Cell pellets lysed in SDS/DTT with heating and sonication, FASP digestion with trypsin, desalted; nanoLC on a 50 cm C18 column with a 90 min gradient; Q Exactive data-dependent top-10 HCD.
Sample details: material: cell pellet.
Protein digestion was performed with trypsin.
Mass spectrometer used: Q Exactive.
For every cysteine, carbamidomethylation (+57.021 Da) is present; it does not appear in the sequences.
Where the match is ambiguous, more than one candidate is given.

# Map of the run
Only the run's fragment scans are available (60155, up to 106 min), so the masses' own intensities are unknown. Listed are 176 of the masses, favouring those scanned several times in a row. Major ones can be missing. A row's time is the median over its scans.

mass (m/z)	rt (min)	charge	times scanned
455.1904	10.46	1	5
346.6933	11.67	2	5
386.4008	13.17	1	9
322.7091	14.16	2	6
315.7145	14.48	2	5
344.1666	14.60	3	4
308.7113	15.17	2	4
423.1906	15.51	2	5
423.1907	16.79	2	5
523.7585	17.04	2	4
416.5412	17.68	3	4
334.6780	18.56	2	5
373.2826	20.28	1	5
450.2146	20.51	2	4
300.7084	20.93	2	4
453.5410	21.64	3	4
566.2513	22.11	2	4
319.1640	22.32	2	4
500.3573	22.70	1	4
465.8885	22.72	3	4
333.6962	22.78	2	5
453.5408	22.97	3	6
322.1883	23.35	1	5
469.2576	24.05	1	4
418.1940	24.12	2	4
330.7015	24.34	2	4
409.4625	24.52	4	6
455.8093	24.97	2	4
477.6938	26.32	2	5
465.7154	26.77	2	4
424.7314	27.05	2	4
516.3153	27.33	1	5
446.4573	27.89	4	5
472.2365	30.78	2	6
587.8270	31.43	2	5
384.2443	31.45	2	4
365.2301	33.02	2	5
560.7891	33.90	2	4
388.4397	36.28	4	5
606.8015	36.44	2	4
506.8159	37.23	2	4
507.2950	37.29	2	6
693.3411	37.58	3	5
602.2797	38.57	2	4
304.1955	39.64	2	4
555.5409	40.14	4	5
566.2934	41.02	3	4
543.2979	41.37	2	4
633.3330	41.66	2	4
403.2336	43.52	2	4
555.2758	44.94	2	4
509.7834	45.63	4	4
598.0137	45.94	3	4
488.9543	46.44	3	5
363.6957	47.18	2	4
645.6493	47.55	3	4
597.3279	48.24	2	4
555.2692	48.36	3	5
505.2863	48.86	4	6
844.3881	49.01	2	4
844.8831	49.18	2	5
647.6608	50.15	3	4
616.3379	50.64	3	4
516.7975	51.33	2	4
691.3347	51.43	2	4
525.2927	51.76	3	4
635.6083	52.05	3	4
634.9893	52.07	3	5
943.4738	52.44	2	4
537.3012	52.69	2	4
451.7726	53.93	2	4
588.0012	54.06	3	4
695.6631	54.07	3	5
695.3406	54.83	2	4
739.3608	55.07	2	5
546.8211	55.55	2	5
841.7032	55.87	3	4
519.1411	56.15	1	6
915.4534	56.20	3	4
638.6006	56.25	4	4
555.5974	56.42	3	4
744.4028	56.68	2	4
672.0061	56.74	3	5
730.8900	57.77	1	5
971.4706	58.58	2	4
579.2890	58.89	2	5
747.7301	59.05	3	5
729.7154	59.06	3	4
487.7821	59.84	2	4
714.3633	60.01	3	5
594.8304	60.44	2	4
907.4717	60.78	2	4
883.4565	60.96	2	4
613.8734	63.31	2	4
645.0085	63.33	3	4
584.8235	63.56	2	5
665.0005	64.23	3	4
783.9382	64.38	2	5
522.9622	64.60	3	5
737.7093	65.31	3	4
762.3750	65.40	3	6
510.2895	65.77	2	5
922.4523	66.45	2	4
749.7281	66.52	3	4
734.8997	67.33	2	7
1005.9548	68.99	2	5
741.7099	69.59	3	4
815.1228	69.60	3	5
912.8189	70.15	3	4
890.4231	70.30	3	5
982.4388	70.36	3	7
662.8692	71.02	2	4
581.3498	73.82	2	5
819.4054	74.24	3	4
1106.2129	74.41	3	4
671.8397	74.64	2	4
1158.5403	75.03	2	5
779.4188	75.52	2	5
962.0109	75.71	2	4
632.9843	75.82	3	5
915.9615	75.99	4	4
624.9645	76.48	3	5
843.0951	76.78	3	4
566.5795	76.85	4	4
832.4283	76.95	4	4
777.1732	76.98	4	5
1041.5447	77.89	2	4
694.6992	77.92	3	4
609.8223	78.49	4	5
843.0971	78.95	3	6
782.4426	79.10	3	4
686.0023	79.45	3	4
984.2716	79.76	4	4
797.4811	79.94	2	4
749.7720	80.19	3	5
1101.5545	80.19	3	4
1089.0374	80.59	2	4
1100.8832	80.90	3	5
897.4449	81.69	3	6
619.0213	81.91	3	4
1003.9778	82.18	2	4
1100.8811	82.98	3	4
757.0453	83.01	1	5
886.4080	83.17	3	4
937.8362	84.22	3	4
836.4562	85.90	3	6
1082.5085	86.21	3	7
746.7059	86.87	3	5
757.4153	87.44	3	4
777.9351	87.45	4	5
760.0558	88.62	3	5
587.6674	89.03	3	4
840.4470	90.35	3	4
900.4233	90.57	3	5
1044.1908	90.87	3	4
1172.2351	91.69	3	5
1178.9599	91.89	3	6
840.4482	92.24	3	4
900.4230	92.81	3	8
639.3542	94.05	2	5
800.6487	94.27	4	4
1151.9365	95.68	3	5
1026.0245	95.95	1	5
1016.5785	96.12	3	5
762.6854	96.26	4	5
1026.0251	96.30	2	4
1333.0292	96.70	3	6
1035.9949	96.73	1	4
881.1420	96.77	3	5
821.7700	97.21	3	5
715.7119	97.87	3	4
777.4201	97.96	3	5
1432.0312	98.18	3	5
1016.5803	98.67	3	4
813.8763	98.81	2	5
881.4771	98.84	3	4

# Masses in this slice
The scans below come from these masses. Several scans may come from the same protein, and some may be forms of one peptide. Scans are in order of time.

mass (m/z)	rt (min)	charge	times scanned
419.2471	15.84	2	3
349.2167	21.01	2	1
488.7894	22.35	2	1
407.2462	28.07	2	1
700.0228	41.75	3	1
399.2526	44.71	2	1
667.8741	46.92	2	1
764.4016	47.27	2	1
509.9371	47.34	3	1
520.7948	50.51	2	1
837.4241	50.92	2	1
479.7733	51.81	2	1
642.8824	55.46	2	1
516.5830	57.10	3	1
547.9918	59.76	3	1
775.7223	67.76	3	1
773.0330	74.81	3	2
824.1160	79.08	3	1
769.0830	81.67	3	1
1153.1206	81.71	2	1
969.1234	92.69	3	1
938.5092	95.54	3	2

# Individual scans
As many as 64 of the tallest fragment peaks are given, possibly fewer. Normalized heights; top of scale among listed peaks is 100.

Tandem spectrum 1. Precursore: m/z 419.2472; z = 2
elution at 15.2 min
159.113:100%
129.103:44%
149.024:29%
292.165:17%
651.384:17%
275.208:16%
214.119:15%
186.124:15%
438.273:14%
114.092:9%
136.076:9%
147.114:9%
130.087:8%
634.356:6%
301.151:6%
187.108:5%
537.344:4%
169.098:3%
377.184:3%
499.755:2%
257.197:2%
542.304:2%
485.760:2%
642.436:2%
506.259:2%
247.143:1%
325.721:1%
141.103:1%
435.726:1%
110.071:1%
Peak identities: 147.114 = y1; 275.208 = y2; 438.273 = y3; 537.344 = y4; 651.384 = y5; 187.108 = b2; 301.151 = b3; 129.103 = y1-H2O; 130.087 = y1-NH3; 257.197 = y2-H2O; 634.356 = y5-NH3; 169.098 = b2-H2O; 159.113 = a2; 186.124 = internal VN-CO; 214.119 = internal VN; 292.165 = internal YK; 377.184 = internal NVY; 136.076 = Imm-Y
What it could be:
  SVNVYKK	99%
From: Receptor family ligand-binding protein (TPHV1_500009, A0A0B7H1S7, Treponema phagedenis)

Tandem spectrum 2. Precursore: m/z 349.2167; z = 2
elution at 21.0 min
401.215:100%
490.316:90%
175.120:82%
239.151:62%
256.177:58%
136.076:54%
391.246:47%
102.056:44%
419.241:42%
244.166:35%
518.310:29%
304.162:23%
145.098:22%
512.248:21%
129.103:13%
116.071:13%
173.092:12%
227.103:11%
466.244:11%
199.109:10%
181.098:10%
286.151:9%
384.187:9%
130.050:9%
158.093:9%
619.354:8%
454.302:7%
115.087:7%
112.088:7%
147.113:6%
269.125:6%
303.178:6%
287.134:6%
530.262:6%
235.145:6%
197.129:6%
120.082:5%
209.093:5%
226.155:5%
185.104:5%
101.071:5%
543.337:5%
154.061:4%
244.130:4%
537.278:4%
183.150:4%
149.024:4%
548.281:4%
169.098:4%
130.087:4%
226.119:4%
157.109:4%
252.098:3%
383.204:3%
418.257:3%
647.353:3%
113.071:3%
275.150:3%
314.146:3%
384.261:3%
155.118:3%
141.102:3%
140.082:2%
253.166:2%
Peak identities: 147.113 = y1; 244.166 = y2; 454.302 = y4; 173.092 = b2; 244.130 = b3; 129.103 = y1-H2O; 130.087 = y1-NH3; 226.155 = y2-H2O; 226.119 = b3-H2O; 145.098 = a2
What it could be:
  TAAPIPK	90%
From: DUF1667 domain-containing protein (FUT82_04430, A0A0B7GXR5, Treponema phagedenis)

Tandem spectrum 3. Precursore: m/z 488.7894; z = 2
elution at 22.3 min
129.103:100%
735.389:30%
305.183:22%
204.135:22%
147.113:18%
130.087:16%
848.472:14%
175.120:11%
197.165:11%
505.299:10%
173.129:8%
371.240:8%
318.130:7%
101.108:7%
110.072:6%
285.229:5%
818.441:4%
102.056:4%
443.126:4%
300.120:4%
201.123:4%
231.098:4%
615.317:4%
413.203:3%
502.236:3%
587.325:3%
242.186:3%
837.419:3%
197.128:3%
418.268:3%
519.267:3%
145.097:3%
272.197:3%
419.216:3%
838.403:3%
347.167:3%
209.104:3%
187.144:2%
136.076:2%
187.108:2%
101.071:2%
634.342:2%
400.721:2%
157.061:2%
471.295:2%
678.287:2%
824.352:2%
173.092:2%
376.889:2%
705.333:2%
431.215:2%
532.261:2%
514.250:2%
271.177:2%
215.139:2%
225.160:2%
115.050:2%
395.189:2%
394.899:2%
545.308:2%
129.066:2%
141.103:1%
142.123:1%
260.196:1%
Peak identities: 147.113 = y1; 204.135 = y2; 305.183 = y3; 418.268 = y4; 505.299 = y5; 634.342 = y6; 735.389 = y7; 848.472 = y8; 242.186 = b2; 129.103 = y1-H2O; 130.087 = y1-NH3; 187.108 = y2-NH3; 201.123 = y4-NH3++; 225.160 = b2-NH3; 101.108 = a1; 300.120 = internal TES-H2O; 318.130 = internal TES; 431.215 = internal LTES; 102.056 = Imm-E
What it could be:
  KLTESLTGK	99%
From: HEAT repeat domain-containing protein (FUT82_07410, A0A0B7GYE4, Treponema phagedenis)

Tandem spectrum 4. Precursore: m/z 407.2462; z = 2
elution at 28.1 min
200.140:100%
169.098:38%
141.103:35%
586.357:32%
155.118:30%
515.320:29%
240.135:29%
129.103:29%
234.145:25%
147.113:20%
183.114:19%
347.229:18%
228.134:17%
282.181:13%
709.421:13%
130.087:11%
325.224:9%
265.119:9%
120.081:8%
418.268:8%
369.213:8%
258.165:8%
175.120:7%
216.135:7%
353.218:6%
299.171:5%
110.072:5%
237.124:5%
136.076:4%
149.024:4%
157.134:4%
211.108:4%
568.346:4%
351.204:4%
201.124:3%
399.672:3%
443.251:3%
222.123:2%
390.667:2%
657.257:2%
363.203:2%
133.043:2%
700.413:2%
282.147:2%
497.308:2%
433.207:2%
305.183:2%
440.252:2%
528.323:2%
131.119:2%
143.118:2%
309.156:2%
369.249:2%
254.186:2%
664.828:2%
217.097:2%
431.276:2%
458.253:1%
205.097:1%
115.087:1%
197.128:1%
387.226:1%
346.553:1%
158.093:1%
Peak identities: 147.113 = y1; 234.145 = y2; 347.229 = y3; 418.268 = y4; 515.320 = y5; 258.165 = y5++; 586.357 = y6; 228.134 = b2; 299.171 = b3; 129.103 = y1-H2O; 130.087 = y1-NH3; 216.135 = y2-H2O; 201.124 = y4-NH3++; 497.308 = y5-H2O; 568.346 = y6-H2O; 211.108 = b2-NH3; 282.147 = b3-NH3; 200.140 = a2; 141.103 = internal AP-CO; 169.098 = internal AP; 240.135 = internal APA; 282.181 = internal IAP; 353.218 = internal IAPA; 369.213 = internal PALS
What it could be:
  NIAPALSK	99%
From: HEAT repeat domain-containing protein (FUT82_07410, A0A0B7GYE4, Treponema phagedenis)

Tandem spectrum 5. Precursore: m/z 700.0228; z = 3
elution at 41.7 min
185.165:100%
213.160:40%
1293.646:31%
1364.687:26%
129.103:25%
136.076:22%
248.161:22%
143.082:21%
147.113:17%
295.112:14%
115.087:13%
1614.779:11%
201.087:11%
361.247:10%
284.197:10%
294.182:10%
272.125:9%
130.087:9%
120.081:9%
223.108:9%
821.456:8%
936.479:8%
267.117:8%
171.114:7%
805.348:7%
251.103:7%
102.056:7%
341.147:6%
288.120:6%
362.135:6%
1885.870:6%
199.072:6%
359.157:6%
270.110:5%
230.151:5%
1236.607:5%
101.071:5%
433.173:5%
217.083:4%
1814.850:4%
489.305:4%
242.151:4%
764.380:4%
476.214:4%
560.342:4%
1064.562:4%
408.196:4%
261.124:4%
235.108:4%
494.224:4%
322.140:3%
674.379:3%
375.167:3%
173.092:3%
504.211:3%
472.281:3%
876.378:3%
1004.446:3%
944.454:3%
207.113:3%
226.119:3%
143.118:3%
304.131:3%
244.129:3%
Peak identities: 147.113 = y1; 248.161 = y2; 361.247 = y3; 489.305 = y4; 560.342 = y5; 674.379 = y6; 821.456 = y7; 936.479 = y8; 1064.562 = y9; 1236.607 = y11; 1293.646 = y12; 1364.687 = y13; 764.380 = y14++; 1614.779 = y15; 1814.850 = y17; 1885.870 = y18; 213.160 = b2; 284.197 = b3; 129.103 = y1-H2O; 130.087 = y1-NH3; 230.151 = y2-H2O; 472.281 = y4-NH3; 185.165 = a2; 115.087 = internal AA-CO; 143.082 = internal AA; 143.118 = internal VA-CO; 171.114 = internal VA; 173.092 = internal AE-CO; 199.072 = internal ES-H2O; 201.087 = internal AE; 207.113 = internal YA-CO; 217.083 = internal ES; 223.108 = internal SY-CO; 235.108 = internal YA; 242.151 = internal QL; 244.129 = internal DK; 251.103 = internal SY; 270.110 = internal AES-H2O; 272.125 = internal AAE; 288.120 = internal AES; 304.131 = internal SYA-H2O; 322.140 = internal SYA; 359.157 = internal DKD; 101.071 = Imm-Q; 102.056 = Imm-E; 120.081 = Imm-F; 136.076 = Imm-Y
What it could be:
  IVAAESYAGGDKDFNAQLTK	99%
From: Receptor family ligand-binding protein (TPHV1_500009, A0A0B7H1S7, Treponema phagedenis)

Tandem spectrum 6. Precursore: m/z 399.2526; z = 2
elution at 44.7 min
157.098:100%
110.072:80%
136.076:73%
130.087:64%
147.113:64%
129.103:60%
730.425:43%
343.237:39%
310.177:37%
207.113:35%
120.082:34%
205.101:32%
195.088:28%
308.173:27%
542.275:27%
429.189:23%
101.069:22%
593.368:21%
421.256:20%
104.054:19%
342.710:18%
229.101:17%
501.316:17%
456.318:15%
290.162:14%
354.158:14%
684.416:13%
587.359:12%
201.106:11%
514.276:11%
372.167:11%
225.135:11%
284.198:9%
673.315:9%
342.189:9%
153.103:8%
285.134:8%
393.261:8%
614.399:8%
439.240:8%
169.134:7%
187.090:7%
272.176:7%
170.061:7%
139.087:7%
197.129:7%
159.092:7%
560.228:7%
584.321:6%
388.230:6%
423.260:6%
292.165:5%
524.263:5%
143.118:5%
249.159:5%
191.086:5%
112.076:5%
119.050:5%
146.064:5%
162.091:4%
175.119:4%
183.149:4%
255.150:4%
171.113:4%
Peak identities: 147.113 = y1; 343.237 = y3; 456.318 = y4; 587.359 = y5; 684.416 = y6; 342.710 = y6++; 342.189 = b3; 129.103 = y1-H2O; 130.087 = y1-NH3; 183.149 = a2; 439.240 = internal PMLP; 104.054 = Imm-M
What it could be:
  IPMLPVK	99%
From: DUF1667 domain-containing protein (FUT82_04430, A0A0B7GXR5, Treponema phagedenis)

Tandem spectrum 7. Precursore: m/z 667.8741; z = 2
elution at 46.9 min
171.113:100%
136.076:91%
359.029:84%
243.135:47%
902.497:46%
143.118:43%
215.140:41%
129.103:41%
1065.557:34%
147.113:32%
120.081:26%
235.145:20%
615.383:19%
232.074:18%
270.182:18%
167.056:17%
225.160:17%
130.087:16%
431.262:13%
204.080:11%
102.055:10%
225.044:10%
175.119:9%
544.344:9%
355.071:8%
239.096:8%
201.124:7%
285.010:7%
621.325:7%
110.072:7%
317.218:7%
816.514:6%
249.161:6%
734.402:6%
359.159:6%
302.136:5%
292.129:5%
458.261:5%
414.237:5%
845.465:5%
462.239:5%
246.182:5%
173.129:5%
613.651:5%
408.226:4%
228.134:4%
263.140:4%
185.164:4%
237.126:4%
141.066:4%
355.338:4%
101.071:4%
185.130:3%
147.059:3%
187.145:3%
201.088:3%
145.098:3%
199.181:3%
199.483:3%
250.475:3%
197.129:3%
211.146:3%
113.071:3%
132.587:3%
Peak identities: 147.113 = y1; 317.218 = y3; 431.262 = y4; 544.344 = y5; 615.383 = y6; 845.465 = y8; 902.497 = y9; 1065.557 = y10; 171.113 = b2; 270.182 = b3; 129.103 = y1-H2O; 130.087 = y1-NH3; 414.237 = y4-NH3; 143.118 = a2; 185.130 = internal AL; 201.088 = internal EA; 228.134 = internal LN; 235.145 = internal VY-CO; 263.140 = internal VY; 302.136 = internal TEA; 359.159 = internal GTEA; 102.055 = Imm-E; 136.076 = Imm-Y
What it could be:
  VAVYGTEALNGIK	99%
From: Receptor family ligand-binding protein (TPHV1_500009, A0A0B7H1S7, Treponema phagedenis)

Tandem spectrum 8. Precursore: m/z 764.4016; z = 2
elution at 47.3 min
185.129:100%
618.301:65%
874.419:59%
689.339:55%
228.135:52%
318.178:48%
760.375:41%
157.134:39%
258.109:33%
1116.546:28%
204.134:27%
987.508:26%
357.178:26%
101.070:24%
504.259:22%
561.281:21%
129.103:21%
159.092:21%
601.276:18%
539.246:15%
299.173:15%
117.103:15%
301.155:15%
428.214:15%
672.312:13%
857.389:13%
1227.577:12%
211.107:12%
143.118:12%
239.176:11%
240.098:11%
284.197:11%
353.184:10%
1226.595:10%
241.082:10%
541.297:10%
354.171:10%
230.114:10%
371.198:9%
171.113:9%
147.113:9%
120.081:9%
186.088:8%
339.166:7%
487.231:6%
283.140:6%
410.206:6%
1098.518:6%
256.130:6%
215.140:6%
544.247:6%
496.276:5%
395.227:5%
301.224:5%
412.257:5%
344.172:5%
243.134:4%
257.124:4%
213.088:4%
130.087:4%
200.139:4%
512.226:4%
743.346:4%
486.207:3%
Peak identities: 147.113 = y1; 204.134 = y2; 318.178 = y3; 504.259 = y4; 561.281 = y5; 618.301 = y6; 689.339 = y7; 760.375 = y8; 874.419 = y9; 987.508 = y10; 1116.546 = y11; 185.129 = b2; 284.197 = b3; 412.257 = b4; 541.297 = b5; 129.103 = y1-H2O; 130.087 = y1-NH3; 301.155 = y3-NH3; 487.231 = y4-NH3; 544.247 = y5-NH3; 601.276 = y6-NH3; 672.312 = y7-NH3; 743.346 = y8-NH3; 857.389 = y9-NH3; 1226.595 = y12-H2O; 1227.577 = y12-NH3; 395.227 = b4-NH3; 157.134 = a2; 143.118 = internal AV-CO; 171.113 = internal AV; 186.088 = internal NA; 200.139 = internal VQ-CO; 215.140 = internal EI-CO; 228.135 = internal VQ; 230.114 = internal QE-CO; 240.098 = internal QE-H2O; 243.134 = internal EI; 257.124 = internal NAA; 258.109 = internal QE; 299.173 = internal AVQ; 339.166 = internal VQE-H2O; 357.178 = internal VQE; 428.214 = internal AVQE; 101.070 = Imm-Q; 159.092 = Imm-W
What it could be:
  LAVQEINAAGGWNGK	99%
From: Receptor family ligand-binding protein (TPHV1_500009, A0A0B7H1S7, Treponema phagedenis)

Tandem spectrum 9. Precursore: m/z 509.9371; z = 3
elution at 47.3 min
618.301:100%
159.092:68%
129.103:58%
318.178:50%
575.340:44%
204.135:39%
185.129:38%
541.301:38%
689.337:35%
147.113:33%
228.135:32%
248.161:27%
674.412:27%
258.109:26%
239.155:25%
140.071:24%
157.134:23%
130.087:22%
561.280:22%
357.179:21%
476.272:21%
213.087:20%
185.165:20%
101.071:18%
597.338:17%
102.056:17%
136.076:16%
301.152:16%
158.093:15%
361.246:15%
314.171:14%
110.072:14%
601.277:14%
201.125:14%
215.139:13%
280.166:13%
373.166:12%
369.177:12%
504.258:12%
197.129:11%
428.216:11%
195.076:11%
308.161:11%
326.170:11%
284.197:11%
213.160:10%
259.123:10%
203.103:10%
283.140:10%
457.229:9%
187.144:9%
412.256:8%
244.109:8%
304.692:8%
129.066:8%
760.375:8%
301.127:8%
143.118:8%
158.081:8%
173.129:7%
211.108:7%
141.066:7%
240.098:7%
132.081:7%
The same neutral mass as scan 8, in a different charge state and at about the same time. Recurring here: that scan's y1, y2, y3, y4, y5, y6, y7 and y8.
Peak identities: 147.113 = y1; 204.135 = y2; 318.178 = y3; 504.258 = y4; 561.280 = y5; 618.301 = y6; 689.337 = y7; 760.375 = y8; 185.129 = b2; 284.197 = b3; 412.256 = b4; 541.301 = b5; 129.103 = y1-H2O; 130.087 = y1-NH3; 301.152 = y3-NH3; 601.277 = y6-NH3; 157.134 = a2; 129.066 = internal AG; 228.135 = internal VQ; 240.098 = internal QE-H2O; 244.109 = internal GW; 258.109 = internal QE; 357.179 = internal VQE; 428.216 = internal AVQE; 101.071 = Imm-Q; 102.056 = Imm-E; 159.092 = Imm-W
What it could be:
  LAVQEINAAGGWNGK	99%
From: Receptor family ligand-binding protein (TPHV1_500009, A0A0B7H1S7, Treponema phagedenis)
Probable second peptide in the scan: ETLVVDLTK, 2+, precursor 509.30. Ions: 248.161 = y2; 361.246 = y3; 476.272 = y4; 575.340 = y5; 674.412 = y6

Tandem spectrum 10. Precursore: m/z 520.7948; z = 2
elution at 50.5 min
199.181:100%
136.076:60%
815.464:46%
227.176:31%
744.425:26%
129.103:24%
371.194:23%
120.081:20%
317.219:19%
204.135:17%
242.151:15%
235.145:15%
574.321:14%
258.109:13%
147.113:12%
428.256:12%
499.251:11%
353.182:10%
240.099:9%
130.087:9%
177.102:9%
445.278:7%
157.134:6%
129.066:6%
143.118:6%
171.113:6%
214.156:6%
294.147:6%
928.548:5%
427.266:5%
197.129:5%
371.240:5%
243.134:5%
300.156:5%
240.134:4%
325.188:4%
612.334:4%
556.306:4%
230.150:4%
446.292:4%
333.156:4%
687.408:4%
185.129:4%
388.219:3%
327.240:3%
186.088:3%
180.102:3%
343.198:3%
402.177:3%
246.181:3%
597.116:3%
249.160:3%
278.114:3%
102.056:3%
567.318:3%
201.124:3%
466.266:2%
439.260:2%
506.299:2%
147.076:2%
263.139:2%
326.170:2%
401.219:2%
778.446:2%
Peak identities: 147.113 = y1; 246.181 = y2; 778.446 = y7; 263.139 = b2; 129.103 = y1-H2O; 130.087 = y1-NH3; 235.145 = a2; 120.081 = Imm-F; 136.076 = Imm-Y
What it could be:
  VYNAFSLVK	98%
From: HEAT repeat domain-containing protein (FUT82_07410, A0A0B7GYE4, Treponema phagedenis)

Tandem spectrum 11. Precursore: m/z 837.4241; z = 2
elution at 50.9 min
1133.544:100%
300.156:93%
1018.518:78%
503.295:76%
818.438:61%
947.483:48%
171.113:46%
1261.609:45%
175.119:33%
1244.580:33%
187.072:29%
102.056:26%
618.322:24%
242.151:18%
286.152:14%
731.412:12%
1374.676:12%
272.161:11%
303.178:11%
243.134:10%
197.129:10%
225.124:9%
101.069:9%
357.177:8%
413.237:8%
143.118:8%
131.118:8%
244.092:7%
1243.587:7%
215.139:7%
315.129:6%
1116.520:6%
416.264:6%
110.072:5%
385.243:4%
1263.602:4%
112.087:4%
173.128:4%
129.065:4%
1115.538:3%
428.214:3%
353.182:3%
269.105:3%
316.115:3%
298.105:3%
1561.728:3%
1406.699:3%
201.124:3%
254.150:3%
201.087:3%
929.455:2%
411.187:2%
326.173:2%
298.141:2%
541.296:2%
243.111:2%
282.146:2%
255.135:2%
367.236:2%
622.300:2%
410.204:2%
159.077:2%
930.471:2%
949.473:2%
Peak identities: 175.119 = y1; 303.178 = y2; 416.264 = y3; 503.295 = y4; 618.322 = y5; 731.412 = y6; 818.438 = y7; 947.483 = y8; 1018.518 = y9; 1133.544 = y10; 1261.609 = y11; 1374.676 = y12; 171.113 = b2; 300.156 = b3; 413.237 = b4; 541.296 = b5; 286.152 = y2-NH3; 1115.538 = y10-H2O; 1116.520 = y10-NH3; 1243.587 = y11-H2O; 1244.580 = y11-NH3; 622.300 = y11-H2O++; 282.146 = b3-H2O; 143.118 = a2; 272.161 = a3; 385.243 = a4; 159.077 = internal GE-CO; 173.128 = internal SL-CO; 187.072 = internal GE; 201.087 = internal AE; 201.124 = internal SL; 215.139 = internal EL-CO; 225.124 = internal EL-H2O; 242.151 = internal LQ; 243.134 = internal EL; 244.092 = internal QD; 298.105 = internal DAE-H2O; 315.129 = internal QDA; 316.115 = internal DAE; 357.177 = internal LQD; 428.214 = internal GELQ; 102.056 = Imm-E; 112.087 = Imm-R-NH3
What it could be:
  LGELQDAESLDSIQR	99%
From: HEAT repeat domain-containing protein (FUT82_07410, A0A0B7GYE4, Treponema phagedenis)

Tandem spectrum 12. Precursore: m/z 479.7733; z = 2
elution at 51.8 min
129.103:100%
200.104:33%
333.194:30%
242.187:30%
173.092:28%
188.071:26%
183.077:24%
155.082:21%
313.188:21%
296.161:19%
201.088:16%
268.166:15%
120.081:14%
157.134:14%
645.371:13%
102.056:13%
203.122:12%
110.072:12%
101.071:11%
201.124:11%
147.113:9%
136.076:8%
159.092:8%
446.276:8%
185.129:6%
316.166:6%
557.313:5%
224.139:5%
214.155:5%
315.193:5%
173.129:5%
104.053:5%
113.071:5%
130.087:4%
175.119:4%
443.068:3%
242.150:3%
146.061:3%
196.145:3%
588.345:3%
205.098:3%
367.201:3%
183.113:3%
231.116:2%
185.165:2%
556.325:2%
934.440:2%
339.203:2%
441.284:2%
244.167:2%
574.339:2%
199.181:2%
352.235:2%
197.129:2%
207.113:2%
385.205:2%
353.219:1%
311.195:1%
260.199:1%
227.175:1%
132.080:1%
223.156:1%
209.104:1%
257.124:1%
Peak identities: 205.098 = y1; 333.194 = y2; 446.276 = y3; 574.339 = y4; 645.371 = y5; 201.088 = b2; 385.205 = b4; 316.166 = y2-NH3; 556.325 = y4-H2O; 557.313 = y4-NH3; 183.077 = b2-H2O; 296.161 = b3-H2O; 367.201 = b4-H2O; 102.056 = a1; 173.092 = a2; 313.188 = internal IAQ; 441.284 = internal AQLK; 101.071 = Imm-Q; 159.092 = Imm-W
What it could be:
  EAIAQLKW	99%
From: HEAT repeat domain-containing protein (FUT82_07410, A0A0B7GYE4, Treponema phagedenis)

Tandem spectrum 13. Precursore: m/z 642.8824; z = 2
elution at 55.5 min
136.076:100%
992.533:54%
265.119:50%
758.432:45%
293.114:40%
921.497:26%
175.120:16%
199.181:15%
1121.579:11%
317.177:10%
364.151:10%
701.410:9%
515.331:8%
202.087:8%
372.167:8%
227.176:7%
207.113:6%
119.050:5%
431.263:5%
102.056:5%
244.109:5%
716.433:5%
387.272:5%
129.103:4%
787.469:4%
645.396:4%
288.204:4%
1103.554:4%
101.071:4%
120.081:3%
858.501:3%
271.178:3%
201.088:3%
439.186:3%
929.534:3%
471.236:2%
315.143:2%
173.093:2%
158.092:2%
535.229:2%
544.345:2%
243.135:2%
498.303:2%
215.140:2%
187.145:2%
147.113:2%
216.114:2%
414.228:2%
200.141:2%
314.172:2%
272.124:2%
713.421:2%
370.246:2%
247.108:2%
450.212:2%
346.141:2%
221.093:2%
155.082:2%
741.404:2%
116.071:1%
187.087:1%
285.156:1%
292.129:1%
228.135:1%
Peak identities: 147.113 = y1; 431.263 = y4; 544.345 = y5; 645.396 = y6; 716.433 = y7; 787.469 = y8; 858.501 = y9; 929.534 = y10; 227.176 = b2; 129.103 = y1-H2O; 199.181 = a2; 102.056 = Imm-E
What it could be:
  LLEAAAATLGNLK	90%
From: HEAT repeat domain-containing protein (FUT82_07410, A0A0B7GYE4, Treponema phagedenis)
Probable second peptide in the scan: YEAYGWQVLR, 2+, precursor 642.83. Ions: 175.120 = y1; 288.204 = y2; 293.114 = b2; 364.151 = b3; 387.272 = y3; 515.331 = y4; 701.410 = y5; 758.432 = y6; 921.497 = y7; 992.533 = y8; 1121.579 = y9

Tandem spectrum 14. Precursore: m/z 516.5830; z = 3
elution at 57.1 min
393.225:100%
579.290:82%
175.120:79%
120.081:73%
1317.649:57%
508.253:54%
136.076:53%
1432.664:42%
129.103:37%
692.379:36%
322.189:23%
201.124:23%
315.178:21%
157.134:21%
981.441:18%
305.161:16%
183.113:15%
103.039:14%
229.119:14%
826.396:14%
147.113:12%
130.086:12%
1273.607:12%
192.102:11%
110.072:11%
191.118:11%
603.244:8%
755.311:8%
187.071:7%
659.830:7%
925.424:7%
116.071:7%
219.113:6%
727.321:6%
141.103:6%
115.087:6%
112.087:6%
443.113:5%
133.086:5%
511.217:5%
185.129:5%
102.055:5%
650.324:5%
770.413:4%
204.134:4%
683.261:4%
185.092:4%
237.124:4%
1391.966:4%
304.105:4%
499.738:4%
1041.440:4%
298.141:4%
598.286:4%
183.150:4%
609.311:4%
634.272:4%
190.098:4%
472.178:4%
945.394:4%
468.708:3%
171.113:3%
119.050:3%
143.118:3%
Peak identities: none
What it could be: not identified

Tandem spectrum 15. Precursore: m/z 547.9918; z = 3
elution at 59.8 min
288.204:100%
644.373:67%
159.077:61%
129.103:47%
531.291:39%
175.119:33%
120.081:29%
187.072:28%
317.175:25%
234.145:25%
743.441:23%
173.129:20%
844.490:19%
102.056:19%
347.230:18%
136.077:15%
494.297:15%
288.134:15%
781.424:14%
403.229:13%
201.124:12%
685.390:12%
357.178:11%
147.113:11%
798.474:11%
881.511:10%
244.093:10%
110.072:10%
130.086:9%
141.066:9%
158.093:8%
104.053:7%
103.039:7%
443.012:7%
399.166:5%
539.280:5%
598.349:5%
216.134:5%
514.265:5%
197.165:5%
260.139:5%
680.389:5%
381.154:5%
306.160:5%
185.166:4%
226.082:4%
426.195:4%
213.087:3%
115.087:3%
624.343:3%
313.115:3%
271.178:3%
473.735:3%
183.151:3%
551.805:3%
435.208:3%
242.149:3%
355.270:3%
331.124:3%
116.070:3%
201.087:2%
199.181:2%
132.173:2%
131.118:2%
Peak identities: 175.119 = y1; 288.204 = y2; 403.229 = y3; 531.291 = y4; 644.373 = y5; 743.441 = y6; 844.490 = y7; 355.270 = b3; 685.390 = b6; 798.474 = b7; 158.093 = y1-NH3; 271.178 = y2-NH3; 514.265 = y4-NH3; 881.511 = b8-H2O; 173.129 = internal SL-CO; 201.124 = internal SL; 226.082 = internal NE-H2O; 242.149 = internal LQ; 244.093 = internal NE; 313.115 = internal NES-H2O; 331.124 = internal NES; 357.178 = internal INE; 102.056 = Imm-E
What it could be:
  KLINESLTVLQDLR	99%
From: HEAT repeat domain-containing protein (FUT82_07410, A0A0B7GYE4, Treponema phagedenis)

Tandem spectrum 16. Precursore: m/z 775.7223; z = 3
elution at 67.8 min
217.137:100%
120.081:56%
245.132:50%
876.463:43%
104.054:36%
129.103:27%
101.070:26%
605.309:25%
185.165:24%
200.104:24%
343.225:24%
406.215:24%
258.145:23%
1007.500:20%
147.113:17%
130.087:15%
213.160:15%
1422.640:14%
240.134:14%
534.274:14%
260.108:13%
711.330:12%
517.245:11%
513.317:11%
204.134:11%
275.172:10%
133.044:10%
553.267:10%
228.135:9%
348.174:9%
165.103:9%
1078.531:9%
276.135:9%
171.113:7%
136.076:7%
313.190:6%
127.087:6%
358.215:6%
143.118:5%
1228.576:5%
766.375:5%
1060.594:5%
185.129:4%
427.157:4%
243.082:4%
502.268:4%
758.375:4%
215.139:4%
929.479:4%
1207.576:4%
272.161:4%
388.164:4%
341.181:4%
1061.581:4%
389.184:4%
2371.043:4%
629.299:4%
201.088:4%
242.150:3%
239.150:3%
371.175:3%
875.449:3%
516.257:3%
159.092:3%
Peak identities: 147.113 = y1; 275.172 = y2; 406.215 = y3; 534.274 = y4; 605.309 = y5; 876.463 = y8; 1007.500 = y9; 1078.531 = y10; 245.132 = b2; 358.215 = b3; 502.268 = b5; 129.103 = y1-H2O; 130.087 = y1-NH3; 258.145 = y2-NH3; 389.184 = y3-NH3; 517.245 = y4-NH3; 758.375 = y7-NH3; 217.137 = a2; 143.118 = internal IG-CO; 171.113 = internal IG; 185.129 = internal LA; 200.104 = internal QA; 215.139 = internal LT; 228.135 = internal VQ; 242.150 = internal GLA; 260.108 = internal CV; 272.161 = internal TGL; 313.190 = internal LAQ; 388.164 = internal CVQ; 101.070 = Imm-Q; 104.054 = Imm-M; 133.044 = Imm-C(cam)
What it could be:
  MIIGSLTSGCVQAMTGLAQMQK	99%
From: Receptor family ligand-binding protein (TPHV1_500009, A0A0B7H1S7, Treponema phagedenis)

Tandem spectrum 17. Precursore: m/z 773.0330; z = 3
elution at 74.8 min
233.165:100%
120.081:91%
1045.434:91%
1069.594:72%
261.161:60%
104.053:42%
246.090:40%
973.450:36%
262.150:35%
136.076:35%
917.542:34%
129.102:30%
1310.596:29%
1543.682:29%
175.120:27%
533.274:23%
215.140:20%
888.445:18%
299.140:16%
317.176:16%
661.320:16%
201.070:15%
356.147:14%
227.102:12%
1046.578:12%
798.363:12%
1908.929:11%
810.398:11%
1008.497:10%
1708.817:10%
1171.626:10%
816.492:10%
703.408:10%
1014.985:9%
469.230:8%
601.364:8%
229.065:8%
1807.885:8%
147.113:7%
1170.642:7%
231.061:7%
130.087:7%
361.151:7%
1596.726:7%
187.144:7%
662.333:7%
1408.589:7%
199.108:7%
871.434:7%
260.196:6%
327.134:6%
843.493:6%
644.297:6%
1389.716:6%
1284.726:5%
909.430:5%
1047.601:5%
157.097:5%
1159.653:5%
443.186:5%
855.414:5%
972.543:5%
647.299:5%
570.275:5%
Peak identities: none
What it could be: none found

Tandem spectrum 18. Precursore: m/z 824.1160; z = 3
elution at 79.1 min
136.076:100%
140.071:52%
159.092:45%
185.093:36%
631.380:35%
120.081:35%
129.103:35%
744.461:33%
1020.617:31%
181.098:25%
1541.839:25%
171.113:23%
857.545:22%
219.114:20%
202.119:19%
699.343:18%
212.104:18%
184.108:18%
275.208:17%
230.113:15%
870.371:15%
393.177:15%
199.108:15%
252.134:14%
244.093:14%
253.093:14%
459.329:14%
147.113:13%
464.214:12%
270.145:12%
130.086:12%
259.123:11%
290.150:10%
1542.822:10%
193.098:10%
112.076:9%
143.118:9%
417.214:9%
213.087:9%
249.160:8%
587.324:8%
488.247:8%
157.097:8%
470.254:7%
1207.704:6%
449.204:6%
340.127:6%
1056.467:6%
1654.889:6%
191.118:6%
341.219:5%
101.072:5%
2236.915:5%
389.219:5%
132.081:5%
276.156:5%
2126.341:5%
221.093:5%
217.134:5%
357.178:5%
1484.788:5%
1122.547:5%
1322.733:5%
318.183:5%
Peak identities: 147.113 = y1; 275.208 = y2; 459.329 = y4; 631.380 = y6; 744.461 = y7; 857.545 = y8; 1020.617 = y9; 1484.788 = y13; 1654.889 = y15; 230.113 = b2; 129.103 = y1-H2O; 130.086 = y1-NH3; 212.104 = b2-H2O; 213.087 = b2-NH3; 699.343 = b7-H2O; 101.072 = a1; 202.119 = a2; 143.118 = internal AV-CO; 171.113 = internal AV; 181.098 = internal TP-H2O; 191.118 = internal AF-CO; 193.098 = internal GY-CO; 199.108 = internal TP; 219.114 = internal AF; 221.093 = internal GY; 244.093 = internal GDA; 252.134 = internal PTA-H2O; 270.145 = internal PTA; 290.150 = internal AFA; 318.183 = internal FAV; 341.219 = internal AVLG; 357.178 = internal LGDA; 389.219 = internal AFAV; 417.214 = internal PTAF; 449.204 = internal LGYD; 488.247 = internal PTAFA; 120.081 = Imm-F; 136.076 = Imm-Y
What it could be:
  QTPTAFAVLGYDSVYLLGDAIKK	99%
From: Receptor family ligand-binding protein (TPHV1_500009, A0A0B7H1S7, Treponema phagedenis)

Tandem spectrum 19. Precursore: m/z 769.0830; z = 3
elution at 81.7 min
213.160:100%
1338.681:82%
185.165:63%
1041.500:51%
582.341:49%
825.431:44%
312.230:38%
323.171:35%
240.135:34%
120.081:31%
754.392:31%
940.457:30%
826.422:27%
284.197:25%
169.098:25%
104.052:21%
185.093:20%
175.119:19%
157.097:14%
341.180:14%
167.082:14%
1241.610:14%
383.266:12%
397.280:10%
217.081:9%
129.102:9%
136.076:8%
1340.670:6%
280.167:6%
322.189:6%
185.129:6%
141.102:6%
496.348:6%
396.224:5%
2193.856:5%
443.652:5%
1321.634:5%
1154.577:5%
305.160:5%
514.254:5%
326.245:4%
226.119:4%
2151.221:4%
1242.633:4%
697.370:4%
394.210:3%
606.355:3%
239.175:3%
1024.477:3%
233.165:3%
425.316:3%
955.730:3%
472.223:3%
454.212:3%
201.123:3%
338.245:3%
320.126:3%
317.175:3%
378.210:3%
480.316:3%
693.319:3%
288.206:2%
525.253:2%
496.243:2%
Peak identities: 175.119 = y1; 322.189 = y2; 582.341 = y4; 697.370 = y5; 754.392 = y6; 825.431 = y7; 940.457 = y8; 1041.500 = y9; 1154.577 = y10; 1241.610 = y11; 1338.681 = y12; 213.160 = b2; 312.230 = b3; 425.316 = b4; 496.348 = b5; 305.160 = y2-NH3; 1024.477 = y9-NH3; 1321.634 = y12-NH3; 185.165 = a2; 141.102 = internal AP-CO; 157.097 = internal PS-CO; 167.082 = internal PS-H2O; 169.098 = internal AP; 185.093 = internal PS; 185.129 = internal IA; 201.123 = internal SI; 217.081 = internal TD; 240.135 = internal APA; 284.197 = internal VIA; 320.126 = internal GDF; 326.245 = internal LVI; 341.180 = internal PAAT; 397.280 = internal LVIA; 472.223 = internal PAATM; 514.254 = internal PSITD; 104.052 = Imm-M; 120.081 = Imm-F
What it could be:
  VLVIAPAATMPSITDAGDFIFR	99%
From: Receptor family ligand-binding protein (TPHV1_500009, A0A0B7H1S7, Treponema phagedenis)

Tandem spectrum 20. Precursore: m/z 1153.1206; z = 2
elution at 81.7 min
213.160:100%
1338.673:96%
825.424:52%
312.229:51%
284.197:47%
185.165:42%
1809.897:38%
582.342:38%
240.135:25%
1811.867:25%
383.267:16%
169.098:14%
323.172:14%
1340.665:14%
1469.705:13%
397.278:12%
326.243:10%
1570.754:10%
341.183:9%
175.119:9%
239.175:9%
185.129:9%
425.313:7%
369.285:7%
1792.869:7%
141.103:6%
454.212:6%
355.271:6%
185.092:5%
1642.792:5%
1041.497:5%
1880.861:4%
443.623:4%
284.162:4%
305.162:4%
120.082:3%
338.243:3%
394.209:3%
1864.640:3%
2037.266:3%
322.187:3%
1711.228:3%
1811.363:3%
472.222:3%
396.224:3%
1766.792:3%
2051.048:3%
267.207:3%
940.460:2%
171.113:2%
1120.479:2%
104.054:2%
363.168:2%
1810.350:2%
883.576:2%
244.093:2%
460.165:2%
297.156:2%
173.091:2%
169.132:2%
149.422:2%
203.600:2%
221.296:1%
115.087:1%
Same neutral mass as scan 19, at another charge and at about the same time. Shared peaks include that scan's b4, y1, y2, y4, y7, y8, y9 and y12.
Peak identities: 175.119 = y1; 322.187 = y2; 582.342 = y4; 825.424 = y7; 940.460 = y8; 1041.497 = y9; 1338.673 = y12; 1469.705 = y13; 1570.754 = y14; 1809.897 = y17; 213.160 = b2; 312.229 = b3; 425.313 = b4; 305.162 = y2-NH3; 1792.869 = y17-NH3; 185.165 = a2; 141.103 = internal AP-CO; 169.098 = internal AP; 173.091 = internal AT; 185.092 = internal PS; 185.129 = internal IA; 240.135 = internal APA; 244.093 = internal DAG; 284.197 = internal VIA; 326.243 = internal LVI; 341.183 = internal PAAT; 397.278 = internal LVIA; 472.222 = internal PAATM; 104.054 = Imm-M; 120.082 = Imm-F
What it could be:
  VLVIAPAATMPSITDAGDFIFR	99%
From: Receptor family ligand-binding protein (TPHV1_500009, A0A0B7H1S7, Treponema phagedenis)

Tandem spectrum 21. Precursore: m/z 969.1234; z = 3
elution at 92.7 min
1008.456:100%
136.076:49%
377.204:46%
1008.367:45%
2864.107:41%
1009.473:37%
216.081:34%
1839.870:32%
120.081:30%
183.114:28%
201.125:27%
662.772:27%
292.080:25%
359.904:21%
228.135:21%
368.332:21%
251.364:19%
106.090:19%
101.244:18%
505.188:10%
Peak identities: 377.204 = y3; 1008.456 = y9; 292.080 = b2; 1008.367 = b10-H2O; 120.081 = Imm-F
What it could be:
  CMGAMGTTESVQALSIFLGMLNSETEK	60%
  anything else	40%
From: HEAT repeat domain-containing protein (FUT82_07410, A0A0B7GYE4, Treponema phagedenis), if the peptide is right

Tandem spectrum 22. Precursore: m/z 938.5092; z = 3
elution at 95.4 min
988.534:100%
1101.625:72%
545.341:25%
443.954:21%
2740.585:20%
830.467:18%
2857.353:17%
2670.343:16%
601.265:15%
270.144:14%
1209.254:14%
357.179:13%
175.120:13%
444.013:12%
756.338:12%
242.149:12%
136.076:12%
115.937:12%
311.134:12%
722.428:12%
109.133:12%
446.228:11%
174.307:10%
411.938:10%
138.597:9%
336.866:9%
Peak identities: 175.120 = y1; 545.341 = y5; 830.467 = y8; 988.534 = y10; 1101.625 = y11; 446.228 = b5; 270.144 = b3-H2O; 357.179 = b4-H2O; 242.149 = internal IQ; 601.265 = internal PVTMGD
What it could be:
  TSVSAPVTMGDVIIQNVLGTGIDIVASR	60%
  anything else	40%
From: DUF1667 domain-containing protein (FUT82_04430, A0A0B7GXR5, Treponema phagedenis), if the peptide is right

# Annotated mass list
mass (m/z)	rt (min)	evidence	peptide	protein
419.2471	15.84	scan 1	SVNVYKK	Receptor family ligand-binding protein (A0A0B7H1S7)
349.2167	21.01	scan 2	TAAPIPK	DUF1667 domain-containing protein (A0A0B7GXR5)
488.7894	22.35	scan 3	KLTESLTGK	HEAT repeat domain-containing protein (A0A0B7GYE4)
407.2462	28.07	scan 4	NIAPALSK	HEAT repeat domain-containing protein (A0A0B7GYE4)
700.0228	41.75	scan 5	IVAAESYAGGDKDFNAQLTK	Receptor family ligand-binding protein (A0A0B7H1S7)
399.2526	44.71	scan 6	IPMLPVK	DUF1667 domain-containing protein (A0A0B7GXR5)
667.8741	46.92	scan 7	VAVYGTEALNGIK	Receptor family ligand-binding protein (A0A0B7H1S7)
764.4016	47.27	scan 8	LAVQEINAAGGWNGK	Receptor family ligand-binding protein (A0A0B7H1S7)
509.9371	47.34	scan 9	LAVQEINAAGGWNGK	Receptor family ligand-binding protein (A0A0B7H1S7)
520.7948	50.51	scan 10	VYNAFSLVK	HEAT repeat domain-containing protein (A0A0B7GYE4)
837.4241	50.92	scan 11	LGELQDAESLDSIQR	HEAT repeat domain-containing protein (A0A0B7GYE4)
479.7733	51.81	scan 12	EAIAQLKW	HEAT repeat domain-containing protein (A0A0B7GYE4)
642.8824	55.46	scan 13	LLEAAAATLGNLK	HEAT repeat domain-containing protein (A0A0B7GYE4)
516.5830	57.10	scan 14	unknown	-
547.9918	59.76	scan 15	KLINESLTVLQDLR	HEAT repeat domain-containing protein (A0A0B7GYE4)
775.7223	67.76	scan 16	MIIGSLTSGCVQAMTGLAQMQK	Receptor family ligand-binding protein (A0A0B7H1S7)
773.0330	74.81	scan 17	unknown	-
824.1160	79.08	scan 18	QTPTAFAVLGYDSVYLLGDAIKK	Receptor family ligand-binding protein (A0A0B7H1S7)
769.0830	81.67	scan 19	VLVIAPAATMPSITDAGDFIFR	Receptor family ligand-binding protein (A0A0B7H1S7)
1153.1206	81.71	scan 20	VLVIAPAATMPSITDAGDFIFR	Receptor family ligand-binding protein (A0A0B7H1S7)
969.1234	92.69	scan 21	CMGAMGTTESVQALSIFLGMLNSETEK (uncertain)	HEAT repeat domain-containing protein (A0A0B7GYE4), if the peptide is right
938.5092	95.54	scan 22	TSVSAPVTMGDVIIQNVLGTGIDIVASR (uncertain)	DUF1667 domain-containing protein (A0A0B7GXR5), if the peptide is right

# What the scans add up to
- Scans 1, 5, 7, 8, 9, 16, 18, 19 and 20: 7 peptides of Receptor family ligand-binding protein (TPHV1_500009, A0A0B7H1S7, Treponema phagedenis). These scans cover residues 49-76, 92-98, 107-150, 204-223 and 305-327 of its 387 residues.
- Scans 2 and 6: 2 peptides of DUF1667 domain-containing protein (FUT82_04430, A0A0B7GXR5, Treponema phagedenis). These scans cover residues 60-73 of its 118 residues. Scan 22 may belong here too.
- Scans 3, 4, 10, 11, 12, 13 and 15: 7 peptides of HEAT repeat domain-containing protein (FUT82_07410, A0A0B7GYE4, Treponema phagedenis). These scans cover residues 92-106, 145-153, 159-171, 222-230, 256-277 and 384-391 of its 391 residues. Scan 21 may belong here too.